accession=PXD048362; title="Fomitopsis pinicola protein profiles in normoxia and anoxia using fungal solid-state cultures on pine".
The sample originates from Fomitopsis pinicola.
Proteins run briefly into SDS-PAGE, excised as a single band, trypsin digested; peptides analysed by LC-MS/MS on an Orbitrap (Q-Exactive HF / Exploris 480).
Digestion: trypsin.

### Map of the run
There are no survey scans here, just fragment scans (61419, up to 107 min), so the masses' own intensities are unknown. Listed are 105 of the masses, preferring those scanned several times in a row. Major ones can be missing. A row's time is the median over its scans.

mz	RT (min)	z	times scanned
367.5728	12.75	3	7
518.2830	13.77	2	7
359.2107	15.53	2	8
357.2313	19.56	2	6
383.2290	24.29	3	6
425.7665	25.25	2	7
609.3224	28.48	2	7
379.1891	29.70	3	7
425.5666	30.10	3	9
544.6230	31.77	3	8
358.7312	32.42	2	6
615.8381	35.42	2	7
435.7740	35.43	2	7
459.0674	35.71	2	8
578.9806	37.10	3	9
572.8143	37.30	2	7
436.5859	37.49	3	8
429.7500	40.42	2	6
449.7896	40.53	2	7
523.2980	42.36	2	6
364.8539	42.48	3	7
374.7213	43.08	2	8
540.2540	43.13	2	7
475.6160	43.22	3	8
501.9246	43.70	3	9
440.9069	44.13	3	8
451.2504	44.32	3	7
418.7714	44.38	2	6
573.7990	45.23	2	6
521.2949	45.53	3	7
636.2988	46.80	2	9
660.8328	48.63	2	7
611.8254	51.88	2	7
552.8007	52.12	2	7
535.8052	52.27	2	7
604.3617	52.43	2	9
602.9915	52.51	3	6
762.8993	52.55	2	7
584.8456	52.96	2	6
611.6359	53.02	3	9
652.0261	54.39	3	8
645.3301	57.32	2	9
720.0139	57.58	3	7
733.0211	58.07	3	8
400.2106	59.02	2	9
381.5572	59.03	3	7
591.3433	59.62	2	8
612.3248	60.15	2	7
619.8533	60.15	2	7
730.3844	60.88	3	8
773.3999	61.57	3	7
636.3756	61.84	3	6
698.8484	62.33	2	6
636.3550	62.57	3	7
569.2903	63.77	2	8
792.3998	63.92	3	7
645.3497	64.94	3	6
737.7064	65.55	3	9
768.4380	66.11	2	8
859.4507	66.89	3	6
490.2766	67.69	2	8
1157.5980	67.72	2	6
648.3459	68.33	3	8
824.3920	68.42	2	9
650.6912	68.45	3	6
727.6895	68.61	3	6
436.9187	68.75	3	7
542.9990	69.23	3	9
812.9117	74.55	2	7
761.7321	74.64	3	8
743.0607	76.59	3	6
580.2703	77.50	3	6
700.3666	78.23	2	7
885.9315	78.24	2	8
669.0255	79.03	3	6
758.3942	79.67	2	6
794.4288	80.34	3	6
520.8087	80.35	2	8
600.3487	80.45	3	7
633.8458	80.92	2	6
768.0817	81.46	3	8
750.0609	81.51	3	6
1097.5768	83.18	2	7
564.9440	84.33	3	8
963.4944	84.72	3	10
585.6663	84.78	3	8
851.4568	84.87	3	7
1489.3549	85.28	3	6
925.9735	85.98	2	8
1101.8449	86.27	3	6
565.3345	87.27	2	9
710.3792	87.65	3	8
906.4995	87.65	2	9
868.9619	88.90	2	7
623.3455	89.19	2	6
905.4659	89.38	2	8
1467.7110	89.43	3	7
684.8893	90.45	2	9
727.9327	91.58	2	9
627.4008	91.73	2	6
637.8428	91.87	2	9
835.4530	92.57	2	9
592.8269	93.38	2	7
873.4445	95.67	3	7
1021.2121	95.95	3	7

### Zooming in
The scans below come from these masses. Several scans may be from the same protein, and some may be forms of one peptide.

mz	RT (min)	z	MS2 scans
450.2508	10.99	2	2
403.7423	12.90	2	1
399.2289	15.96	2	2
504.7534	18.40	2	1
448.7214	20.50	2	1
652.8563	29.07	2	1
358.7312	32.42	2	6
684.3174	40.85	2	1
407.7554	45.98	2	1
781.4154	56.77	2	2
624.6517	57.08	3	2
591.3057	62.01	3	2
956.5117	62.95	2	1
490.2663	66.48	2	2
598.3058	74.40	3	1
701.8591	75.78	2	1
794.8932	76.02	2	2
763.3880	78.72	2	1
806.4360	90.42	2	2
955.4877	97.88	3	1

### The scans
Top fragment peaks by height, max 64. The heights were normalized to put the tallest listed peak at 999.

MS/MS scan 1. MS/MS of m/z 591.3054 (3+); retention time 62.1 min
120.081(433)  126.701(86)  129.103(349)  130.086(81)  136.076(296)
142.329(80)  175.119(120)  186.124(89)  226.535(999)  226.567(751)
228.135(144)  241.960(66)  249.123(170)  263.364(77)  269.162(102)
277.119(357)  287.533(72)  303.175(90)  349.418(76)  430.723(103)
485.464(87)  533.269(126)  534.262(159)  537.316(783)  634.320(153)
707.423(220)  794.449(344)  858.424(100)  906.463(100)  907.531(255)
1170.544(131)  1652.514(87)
Peak assignments: {"120.081": "imm(F)", "136.076": "imm(Y)", "175.119": "y(1)", "228.135": "b(2)", "303.175": "y(3)", "533.269": "y(5)", "634.320": "y(6)", "1170.544": "y(10)"}
Hits: {"INVFKEYPFTTEGAR": 0.90}
From: Probable quinone oxidoreductase (FOMPIDRAFT_160603, S8EJ95, Fomitopsis schrenkii)

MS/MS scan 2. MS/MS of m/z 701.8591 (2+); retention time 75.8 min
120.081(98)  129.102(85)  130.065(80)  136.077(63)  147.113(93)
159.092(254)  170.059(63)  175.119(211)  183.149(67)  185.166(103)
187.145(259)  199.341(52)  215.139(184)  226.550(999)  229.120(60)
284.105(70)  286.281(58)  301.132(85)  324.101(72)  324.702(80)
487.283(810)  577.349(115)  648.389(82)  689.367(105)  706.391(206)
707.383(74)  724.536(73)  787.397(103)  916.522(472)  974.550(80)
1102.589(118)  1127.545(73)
Peak assignments: {"120.081": "imm(F)", "159.092": "imm(W)", "175.119": "y(1)", "284.105": "b(2)-NH3", "301.132": "b(2)", "577.349": "y(5)", "689.367": "y(6)-NH3", "706.391": "y(6)", "916.522": "y(8)", "1102.589": "y(10)"}
Hits: {"WNGEPLEGFVVR": 0.90}
From: tRNA ligase (FOMPIDRAFT_1111366, S8ESC6, Fomitopsis schrenkii)

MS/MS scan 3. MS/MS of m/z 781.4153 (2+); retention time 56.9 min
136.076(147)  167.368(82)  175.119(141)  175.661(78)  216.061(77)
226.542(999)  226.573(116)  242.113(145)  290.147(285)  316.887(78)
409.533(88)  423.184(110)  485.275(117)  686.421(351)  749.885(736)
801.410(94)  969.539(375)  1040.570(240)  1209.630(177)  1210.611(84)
Peak assignments: {"136.076": "imm(Y)", "175.119": "y(1)", "242.113": "b(3)-H2O", "423.184": "b(4)", "485.275": "y(9)++", "686.421": "y(6)", "969.539": "y(9)", "1040.570": "y(10)"}
Hits: {"STAYVAPADPSITLR": 0.90}
From: tRNA ligase (FOMPIDRAFT_1111366, S8ESC6, Fomitopsis schrenkii)

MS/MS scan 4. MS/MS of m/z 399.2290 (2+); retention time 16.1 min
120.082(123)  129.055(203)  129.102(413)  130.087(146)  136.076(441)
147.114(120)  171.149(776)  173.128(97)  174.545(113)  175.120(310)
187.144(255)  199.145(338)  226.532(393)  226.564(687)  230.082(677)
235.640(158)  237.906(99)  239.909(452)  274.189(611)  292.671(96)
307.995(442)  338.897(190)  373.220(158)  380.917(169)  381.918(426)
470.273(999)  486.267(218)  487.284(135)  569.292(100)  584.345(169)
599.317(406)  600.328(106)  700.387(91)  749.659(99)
Peak assignments: {"171.149": "a(2)", "175.120": "y(1)", "199.145": "b(2)", "235.640": "y(4)++", "373.220": "y(3)", "470.273": "y(4)", "599.317": "y(5)"}
Hits: {"VVEPPTR": 0.95}
From: tRNA ligase (FOMPIDRAFT_1111366, S8ESC6, Fomitopsis schrenkii)

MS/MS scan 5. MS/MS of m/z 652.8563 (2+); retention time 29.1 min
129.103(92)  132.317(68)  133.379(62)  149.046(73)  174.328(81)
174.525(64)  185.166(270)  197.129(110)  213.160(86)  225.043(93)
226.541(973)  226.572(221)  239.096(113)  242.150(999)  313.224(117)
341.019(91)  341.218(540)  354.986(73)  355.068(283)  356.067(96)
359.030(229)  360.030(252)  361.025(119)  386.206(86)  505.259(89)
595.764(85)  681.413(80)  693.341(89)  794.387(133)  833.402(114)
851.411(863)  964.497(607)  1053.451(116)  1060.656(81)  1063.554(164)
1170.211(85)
Peak assignments: {"129.103": "y(1)-H2O", "185.166": "IV-CO internal", "213.160": "IV internal", "242.150": "b(3)", "313.224": "a(4)", "341.218": "b(4)", "386.206": "y(3)-H2O", "505.259": "y(4)", "693.341": "y(6)", "794.387": "y(7)", "833.402": "y(8)-H2O", "851.411": "y(8)", "964.497": "y(9)", "1063.554": "y(10)"}
Hits: {"GAIVIGTTSTQEK": 0.99}
From: Probable quinone oxidoreductase (FOMPIDRAFT_160603, S8EJ95, Fomitopsis schrenkii)

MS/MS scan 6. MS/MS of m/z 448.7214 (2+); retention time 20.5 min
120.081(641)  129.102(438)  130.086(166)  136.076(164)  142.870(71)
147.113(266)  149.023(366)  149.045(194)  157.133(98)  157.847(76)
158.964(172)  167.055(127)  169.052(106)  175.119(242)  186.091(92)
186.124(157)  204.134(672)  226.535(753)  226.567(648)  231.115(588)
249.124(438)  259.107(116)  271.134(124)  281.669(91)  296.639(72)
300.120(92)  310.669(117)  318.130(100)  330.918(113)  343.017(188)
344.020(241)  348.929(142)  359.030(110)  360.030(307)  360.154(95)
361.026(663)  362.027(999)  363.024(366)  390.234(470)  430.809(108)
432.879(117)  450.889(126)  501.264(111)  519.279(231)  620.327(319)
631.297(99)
Peak assignments: {"120.081": "imm(F)", "129.102": "y(1)-H2O", "130.086": "y(1)-NH3", "147.113": "y(1)", "186.124": "y(2)-H2O", "204.134": "y(2)", "249.124": "a(2)", "259.107": "b(2)-H2O", "300.120": "TES-H2O internal", "310.669": "y(6)++", "318.130": "TES internal", "360.154": "b(3)-H2O", "390.234": "y(4)", "501.264": "y(5)-H2O", "519.279": "y(5)", "620.327": "y(6)"}
Hits: {"EFTESVGK": 0.99}
From: tRNA ligase (FOMPIDRAFT_1111366, S8ESC6, Fomitopsis schrenkii)

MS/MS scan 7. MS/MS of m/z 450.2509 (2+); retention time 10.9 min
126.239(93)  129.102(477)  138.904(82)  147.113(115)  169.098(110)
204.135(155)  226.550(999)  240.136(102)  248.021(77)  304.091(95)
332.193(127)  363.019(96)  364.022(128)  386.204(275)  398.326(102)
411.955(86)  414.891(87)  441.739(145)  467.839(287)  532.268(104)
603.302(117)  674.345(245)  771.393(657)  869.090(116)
Peak assignments: {"129.102": "y(1)-H2O", "147.113": "y(1)", "204.135": "y(2)", "240.136": "PAA internal", "332.193": "y(3)", "386.204": "y(8)++", "441.739": "p-NH3++", "532.268": "y(5)", "603.302": "y(6)", "674.345": "y(7)", "771.393": "y(8)"}
Hits: {"KPAAAEQGK": 0.99}
From: tRNA ligase (FOMPIDRAFT_1111366, S8ESC6, Fomitopsis schrenkii)

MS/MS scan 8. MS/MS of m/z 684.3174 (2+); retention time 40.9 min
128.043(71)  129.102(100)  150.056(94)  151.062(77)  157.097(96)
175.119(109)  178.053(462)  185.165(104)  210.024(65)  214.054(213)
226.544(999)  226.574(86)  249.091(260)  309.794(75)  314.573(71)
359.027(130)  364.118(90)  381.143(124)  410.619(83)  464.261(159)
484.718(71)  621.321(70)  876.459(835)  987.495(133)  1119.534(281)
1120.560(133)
Peak assignments: {"175.119": "y(1)", "249.091": "b(2)", "364.118": "b(3)", "464.261": "y(4)", "876.459": "y(8)", "987.495": "y(9)-NH3", "1119.534": "y(10)"}
Hits: {"TM[Oxidation]DQPTVDAFAR": 0.90}
From: tRNA ligase (FOMPIDRAFT_1111366, S8ESC6, Fomitopsis schrenkii)

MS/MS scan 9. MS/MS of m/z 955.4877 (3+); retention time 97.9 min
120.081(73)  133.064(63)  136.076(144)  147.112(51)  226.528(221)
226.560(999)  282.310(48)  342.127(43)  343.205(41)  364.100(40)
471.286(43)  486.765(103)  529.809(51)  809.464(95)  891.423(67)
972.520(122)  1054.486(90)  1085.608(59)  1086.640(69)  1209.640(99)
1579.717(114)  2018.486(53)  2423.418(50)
Peak assignments: {"120.081": "imm(F)", "136.076": "imm(Y)", "147.112": "y(1)", "342.127": "PDE internal", "486.765": "b(9)++", "809.464": "b(8)", "891.423": "y(7)", "972.520": "b(9)", "1054.486": "y(8)", "1085.608": "b(10)", "1579.717": "y(13)"}
Hits: {"LVRPSAANYIVTPDEALYYGTEFFK": 0.90}
From: Probable quinone oxidoreductase (FOMPIDRAFT_160603, S8EJ95, Fomitopsis schrenkii)

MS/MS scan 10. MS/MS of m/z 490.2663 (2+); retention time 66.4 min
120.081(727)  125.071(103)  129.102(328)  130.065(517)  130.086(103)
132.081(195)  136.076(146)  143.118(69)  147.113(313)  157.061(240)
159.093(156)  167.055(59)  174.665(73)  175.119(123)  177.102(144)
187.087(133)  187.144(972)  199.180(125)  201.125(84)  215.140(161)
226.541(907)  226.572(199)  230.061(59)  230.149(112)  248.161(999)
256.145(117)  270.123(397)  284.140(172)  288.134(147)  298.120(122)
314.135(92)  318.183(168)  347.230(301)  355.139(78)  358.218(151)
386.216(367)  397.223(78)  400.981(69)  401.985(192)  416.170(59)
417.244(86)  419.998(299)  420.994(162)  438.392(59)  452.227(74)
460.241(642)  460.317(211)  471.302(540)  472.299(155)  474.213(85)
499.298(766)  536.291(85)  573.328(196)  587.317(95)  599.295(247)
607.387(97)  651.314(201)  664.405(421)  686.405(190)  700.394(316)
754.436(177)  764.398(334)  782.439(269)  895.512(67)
Peak assignments: {"120.081": "imm(F)", "129.102": "y(1)-H2O", "130.086": "y(1)-NH3", "147.113": "y(1)", "159.093": "imm(W)", "230.149": "y(2)-H2O", "248.161": "y(2)", "288.134": "a(2)", "298.120": "b(2)-H2O", "318.183": "GFI internal", "347.230": "y(3)", "355.139": "b(3)-H2O", "460.317": "y(4)", "607.387": "y(5)", "664.405": "y(6)"}
Hits: {"EWGFIVTK": 0.99}
From: tRNA ligase (FOMPIDRAFT_1111366, S8ESC6, Fomitopsis schrenkii)
Likely co-fragmented peptide: RTGALPWLLPDTK, 3+, precursor 489.95. Ions: b(4) 386.216, y(4) 460.241, b(5) 499.298, y(5) 573.328, b(7) 782.439, b(8) 895.512

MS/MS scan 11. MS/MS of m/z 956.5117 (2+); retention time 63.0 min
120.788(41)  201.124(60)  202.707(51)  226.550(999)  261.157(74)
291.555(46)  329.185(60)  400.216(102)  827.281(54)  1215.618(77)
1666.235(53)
Peak assignments: {"201.124": "b(2)", "261.157": "y(2)", "329.185": "b(3)", "400.216": "b(4)", "1215.618": "y(11)"}
Hits: {"SIQAIAINQNGDVDVINK": 0.90}
From: Probable quinone oxidoreductase (FOMPIDRAFT_160603, S8EJ95, Fomitopsis schrenkii)

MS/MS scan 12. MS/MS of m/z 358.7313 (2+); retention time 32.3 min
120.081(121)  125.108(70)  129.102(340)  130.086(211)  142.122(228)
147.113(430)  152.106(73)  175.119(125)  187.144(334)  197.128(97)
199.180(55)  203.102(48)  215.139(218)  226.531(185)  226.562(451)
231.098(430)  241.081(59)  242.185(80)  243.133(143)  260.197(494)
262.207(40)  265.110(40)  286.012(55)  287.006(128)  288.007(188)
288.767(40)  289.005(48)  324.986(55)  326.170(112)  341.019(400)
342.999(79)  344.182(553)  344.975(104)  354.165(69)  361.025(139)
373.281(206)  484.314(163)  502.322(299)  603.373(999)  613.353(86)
Peak assignments: none
Hits: unidentified

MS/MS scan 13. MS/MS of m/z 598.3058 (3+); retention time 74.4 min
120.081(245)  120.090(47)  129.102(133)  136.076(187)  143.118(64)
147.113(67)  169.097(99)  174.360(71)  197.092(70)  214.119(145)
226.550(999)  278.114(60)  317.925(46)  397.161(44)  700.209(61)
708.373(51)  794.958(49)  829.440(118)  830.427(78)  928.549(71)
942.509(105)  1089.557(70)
Peak assignments: {"120.081": "imm(F)", "129.102": "y(1)-H2O", "136.076": "imm(Y)", "147.113": "y(1)", "197.092": "b(2)-NH3", "214.119": "b(2)", "278.114": "YGG internal", "942.509": "y(7)", "1089.557": "y(8)"}
Hits: {"VNYGGVNFIDTYFRK": 0.90}
From: Probable quinone oxidoreductase (FOMPIDRAFT_160603, S8EJ95, Fomitopsis schrenkii)

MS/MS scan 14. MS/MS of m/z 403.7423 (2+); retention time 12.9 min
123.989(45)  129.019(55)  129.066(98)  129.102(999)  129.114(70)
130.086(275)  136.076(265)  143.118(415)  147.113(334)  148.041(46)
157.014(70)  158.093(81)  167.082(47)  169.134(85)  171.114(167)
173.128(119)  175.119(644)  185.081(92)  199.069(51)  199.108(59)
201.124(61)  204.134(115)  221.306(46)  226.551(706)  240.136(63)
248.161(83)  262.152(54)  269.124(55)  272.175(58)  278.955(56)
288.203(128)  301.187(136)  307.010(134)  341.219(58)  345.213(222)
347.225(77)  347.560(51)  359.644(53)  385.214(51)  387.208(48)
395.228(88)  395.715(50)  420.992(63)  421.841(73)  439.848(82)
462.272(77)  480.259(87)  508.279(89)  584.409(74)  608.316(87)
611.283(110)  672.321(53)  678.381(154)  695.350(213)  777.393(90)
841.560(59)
Peak assignments: {"129.102": "y(1)-H2O", "130.086": "y(1)-NH3", "136.076": "imm(Y)", "147.113": "y(1)", "248.161": "y(2)", "345.213": "y(3)", "395.228": "p-NH3++", "462.272": "b(4)", "508.279": "y(4)", "678.381": "y(6)"}
Hits: {"KGLYPTK": 0.85, "other": 0.15}
From: Probable quinone oxidoreductase (FOMPIDRAFT_160603, S8EJ95, Fomitopsis schrenkii)

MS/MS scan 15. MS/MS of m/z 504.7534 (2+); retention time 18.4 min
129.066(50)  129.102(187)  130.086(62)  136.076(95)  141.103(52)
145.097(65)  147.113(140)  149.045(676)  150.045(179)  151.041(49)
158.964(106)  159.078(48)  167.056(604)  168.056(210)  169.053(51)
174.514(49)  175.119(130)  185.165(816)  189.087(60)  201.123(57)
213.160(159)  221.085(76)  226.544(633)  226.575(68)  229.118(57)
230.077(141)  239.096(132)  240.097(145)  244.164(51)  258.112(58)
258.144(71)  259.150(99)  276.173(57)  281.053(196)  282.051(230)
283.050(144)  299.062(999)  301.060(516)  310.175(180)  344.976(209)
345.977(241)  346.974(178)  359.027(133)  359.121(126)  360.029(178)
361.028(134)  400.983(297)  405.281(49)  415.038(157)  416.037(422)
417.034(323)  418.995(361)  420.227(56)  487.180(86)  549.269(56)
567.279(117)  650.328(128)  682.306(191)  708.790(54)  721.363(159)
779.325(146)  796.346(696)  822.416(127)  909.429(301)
Peak assignments: {"129.102": "y(1)-H2O", "130.086": "y(1)-NH3", "136.076": "imm(Y)", "147.113": "y(1)", "185.165": "a(2)", "213.160": "b(2)", "310.175": "y(2)", "359.121": "NDE internal", "420.227": "y(3)-H2O", "487.180": "NDEQ internal", "549.269": "y(4)-H2O", "567.279": "y(4)", "682.306": "y(5)", "779.325": "y(6)-NH3", "796.346": "y(6)", "909.429": "y(7)"}
Hits: {"VLNDEQYK": 0.99}
From: Probable quinone oxidoreductase (FOMPIDRAFT_160603, S8EJ95, Fomitopsis schrenkii)

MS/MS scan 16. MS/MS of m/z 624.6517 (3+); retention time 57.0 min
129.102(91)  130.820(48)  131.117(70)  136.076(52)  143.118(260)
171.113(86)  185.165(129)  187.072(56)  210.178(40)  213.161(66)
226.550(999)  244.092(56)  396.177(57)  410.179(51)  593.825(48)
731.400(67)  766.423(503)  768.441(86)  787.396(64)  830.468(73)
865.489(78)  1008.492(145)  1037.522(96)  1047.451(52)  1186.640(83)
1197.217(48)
Peak assignments: {"143.118": "a(2)", "171.113": "b(2)", "244.092": "GGE internal", "593.825": "y(10)++", "766.423": "y(6)", "787.396": "y(15)++", "865.489": "y(7)", "1186.640": "y(10)"}
Hits: {"GLQGGEGSPSHVPTFVFR": 0.90}
From: tRNA ligase (FOMPIDRAFT_1111366, S8ESC6, Fomitopsis schrenkii)

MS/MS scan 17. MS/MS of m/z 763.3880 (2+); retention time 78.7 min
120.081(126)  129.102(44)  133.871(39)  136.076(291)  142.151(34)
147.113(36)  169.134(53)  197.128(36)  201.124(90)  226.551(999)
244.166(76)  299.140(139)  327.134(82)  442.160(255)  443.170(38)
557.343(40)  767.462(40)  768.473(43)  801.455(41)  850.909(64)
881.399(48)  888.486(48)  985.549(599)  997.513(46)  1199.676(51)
Peak assignments: {"120.081": "imm(F)", "136.076": "imm(Y)", "169.134": "VP-CO internal", "197.128": "VP internal", "299.140": "a(2)", "327.134": "b(2)", "442.160": "b(3)", "557.343": "y(5)", "801.455": "y(7)", "888.486": "y(8)", "985.549": "y(9)"}
Hits: {"YYDVPSPFPTLAR": 0.99}
From: tRNA ligase (FOMPIDRAFT_1111366, S8ESC6, Fomitopsis schrenkii)

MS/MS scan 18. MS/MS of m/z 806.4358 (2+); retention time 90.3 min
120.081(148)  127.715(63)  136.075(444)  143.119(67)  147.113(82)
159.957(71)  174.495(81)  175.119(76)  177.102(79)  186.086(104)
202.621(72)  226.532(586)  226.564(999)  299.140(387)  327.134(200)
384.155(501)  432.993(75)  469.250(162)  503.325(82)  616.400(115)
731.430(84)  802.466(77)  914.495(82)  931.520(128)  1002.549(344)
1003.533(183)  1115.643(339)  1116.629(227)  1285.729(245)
Peak assignments: {"136.075": "imm(Y)", "147.113": "y(1)", "299.140": "a(2)", "327.134": "b(2)", "384.155": "b(3)", "503.325": "y(5)", "616.400": "y(6)", "731.430": "y(7)", "802.466": "y(8)", "914.495": "y(9)-NH3", "931.520": "y(9)", "1002.549": "y(10)", "1115.643": "y(11)", "1285.729": "y(13)"}
Hits: {"YYGILAEADLGSVLK": 0.99}
From: tRNA ligase (FOMPIDRAFT_1111366, S8ESC6, Fomitopsis schrenkii)

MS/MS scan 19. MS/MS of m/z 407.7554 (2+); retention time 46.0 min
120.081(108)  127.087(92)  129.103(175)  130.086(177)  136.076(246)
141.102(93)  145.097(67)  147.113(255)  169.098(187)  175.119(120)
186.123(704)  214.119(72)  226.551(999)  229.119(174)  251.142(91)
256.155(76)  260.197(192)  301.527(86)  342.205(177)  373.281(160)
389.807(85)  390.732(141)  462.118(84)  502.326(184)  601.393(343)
Peak assignments: {"129.103": "y(1)-H2O", "130.086": "y(1)-NH3", "147.113": "y(1)", "186.123": "a(2)", "214.119": "b(2)", "229.119": "VE internal", "260.197": "y(2)", "342.205": "VEL internal", "373.281": "y(3)", "502.326": "y(4)", "601.393": "y(5)"}
Hits: {"NVVELLK": 0.99}
From: tRNA ligase (FOMPIDRAFT_1111366, S8ESC6, Fomitopsis schrenkii)

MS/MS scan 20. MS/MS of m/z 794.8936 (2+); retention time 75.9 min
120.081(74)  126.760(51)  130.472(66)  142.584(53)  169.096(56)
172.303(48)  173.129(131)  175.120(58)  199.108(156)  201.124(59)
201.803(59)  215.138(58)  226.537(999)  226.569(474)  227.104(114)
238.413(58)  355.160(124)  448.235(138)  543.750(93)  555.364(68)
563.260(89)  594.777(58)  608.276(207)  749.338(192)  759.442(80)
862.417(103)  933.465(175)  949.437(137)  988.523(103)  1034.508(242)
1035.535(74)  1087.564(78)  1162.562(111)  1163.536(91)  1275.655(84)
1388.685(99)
Peak assignments: {"173.129": "a(2)", "175.120": "y(1)", "201.124": "b(2)", "355.160": "PEQ internal", "448.235": "y(3)", "563.260": "y(4)", "749.338": "y(5)", "862.417": "y(6)", "933.465": "y(7)", "1034.508": "y(8)", "1162.562": "y(9)", "1388.685": "y(11)"}
Hits: {"SLPEQTALWDLC[Carbamidomethyl]R": 0.99}
From: tRNA ligase (FOMPIDRAFT_1111366, S8ESC6, Fomitopsis schrenkii)

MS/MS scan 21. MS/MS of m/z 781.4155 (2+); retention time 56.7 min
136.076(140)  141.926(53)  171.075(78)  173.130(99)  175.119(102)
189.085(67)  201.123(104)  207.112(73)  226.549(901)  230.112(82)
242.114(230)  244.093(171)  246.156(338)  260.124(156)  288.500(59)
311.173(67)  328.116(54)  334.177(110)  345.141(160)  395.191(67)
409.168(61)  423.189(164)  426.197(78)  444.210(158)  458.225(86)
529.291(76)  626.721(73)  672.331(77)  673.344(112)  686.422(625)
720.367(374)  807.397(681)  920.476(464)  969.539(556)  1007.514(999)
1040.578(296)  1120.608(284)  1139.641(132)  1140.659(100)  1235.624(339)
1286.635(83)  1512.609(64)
The same precursor as scan 3 and at about the same time. Shared peaks include scan 3's b(4), y(1), y(6), y(9) and y(10).
Peak assignments: {"136.076": "imm(Y)", "171.075": "b(2)-H2O", "175.119": "y(1)", "189.085": "b(2)", "242.114": "b(3)-H2O", "260.124": "b(3)", "334.177": "AYV internal", "395.191": "a(4)", "423.189": "b(4)", "672.331": "b(7)-H2O", "686.422": "y(6)", "969.539": "y(9)", "1040.578": "y(10)", "1139.641": "y(11)"}
Hits: {"STAYVAPADPSITLR": 0.99}
From: tRNA ligase (FOMPIDRAFT_1111366, S8ESC6, Fomitopsis schrenkii)
Likely co-fragmented peptide: VTQDLSISPVYDAR, 2+, precursor 782.40. Ions: b(2) 201.123, y(2) 246.156, b(4) 444.210, y(6) 720.367, y(7) 807.397, y(9) 1007.514, y(10) 1120.608, y(11) 1235.624

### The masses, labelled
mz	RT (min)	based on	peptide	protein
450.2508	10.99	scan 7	KPAAAEQGK	tRNA ligase (S8ESC6)
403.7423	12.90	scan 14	KGLYPTK	Probable quinone oxidoreductase (S8EJ95)
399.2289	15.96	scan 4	VVEPPTR	tRNA ligase (S8ESC6)
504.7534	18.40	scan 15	VLNDEQYK	Probable quinone oxidoreductase (S8EJ95)
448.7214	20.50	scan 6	EFTESVGK	tRNA ligase (S8ESC6)
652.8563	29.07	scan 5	GAIVIGTTSTQEK	Probable quinone oxidoreductase (S8EJ95)
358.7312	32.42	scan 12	unknown	-
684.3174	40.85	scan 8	TM[Oxidation]DQPTVDAFAR	tRNA ligase (S8ESC6)
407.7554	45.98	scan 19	NVVELLK	tRNA ligase (S8ESC6)
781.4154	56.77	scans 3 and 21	STAYVAPADPSITLR	tRNA ligase (S8ESC6)
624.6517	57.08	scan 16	GLQGGEGSPSHVPTFVFR	tRNA ligase (S8ESC6)
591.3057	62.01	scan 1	INVFKEYPFTTEGAR	Probable quinone oxidoreductase (S8EJ95)
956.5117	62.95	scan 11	SIQAIAINQNGDVDVINK	Probable quinone oxidoreductase (S8EJ95)
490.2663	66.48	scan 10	EWGFIVTK	tRNA ligase (S8ESC6)
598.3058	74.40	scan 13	VNYGGVNFIDTYFRK	Probable quinone oxidoreductase (S8EJ95)
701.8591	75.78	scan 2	WNGEPLEGFVVR	tRNA ligase (S8ESC6)
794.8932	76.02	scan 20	SLPEQTALWDLC[Carbamidomethyl]R	tRNA ligase (S8ESC6)
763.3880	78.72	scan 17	YYDVPSPFPTLAR	tRNA ligase (S8ESC6)
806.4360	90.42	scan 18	YYGILAEADLGSVLK	tRNA ligase (S8ESC6)
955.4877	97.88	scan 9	LVRPSAANYIVTPDEALYYGTEFFK	Probable quinone oxidoreductase (S8EJ95)

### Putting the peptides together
- Scans 1, 5, 9, 11, 13, 14 and 15: 7 peptides of Probable quinone oxidoreductase (FOMPIDRAFT_160603, S8EJ95, Fomitopsis schrenkii). These scans cover residues 6-23, 40-60, 83-90, 178-190, 273-297 and 306-320 of its 342 residues.
- Scans 2, 3, 4, 6, 7, 8, 10, 16, 17, 18, 19, 20 and 21: 12 peptides of tRNA ligase (FOMPIDRAFT_1111366, S8ESC6, Fomitopsis schrenkii). These scans cover residues 67-81, 90-102, 258-277, 289-296, 300-311, 314-320, 493-499, 643-651, 662-676 and 714-744 of its 845 residues.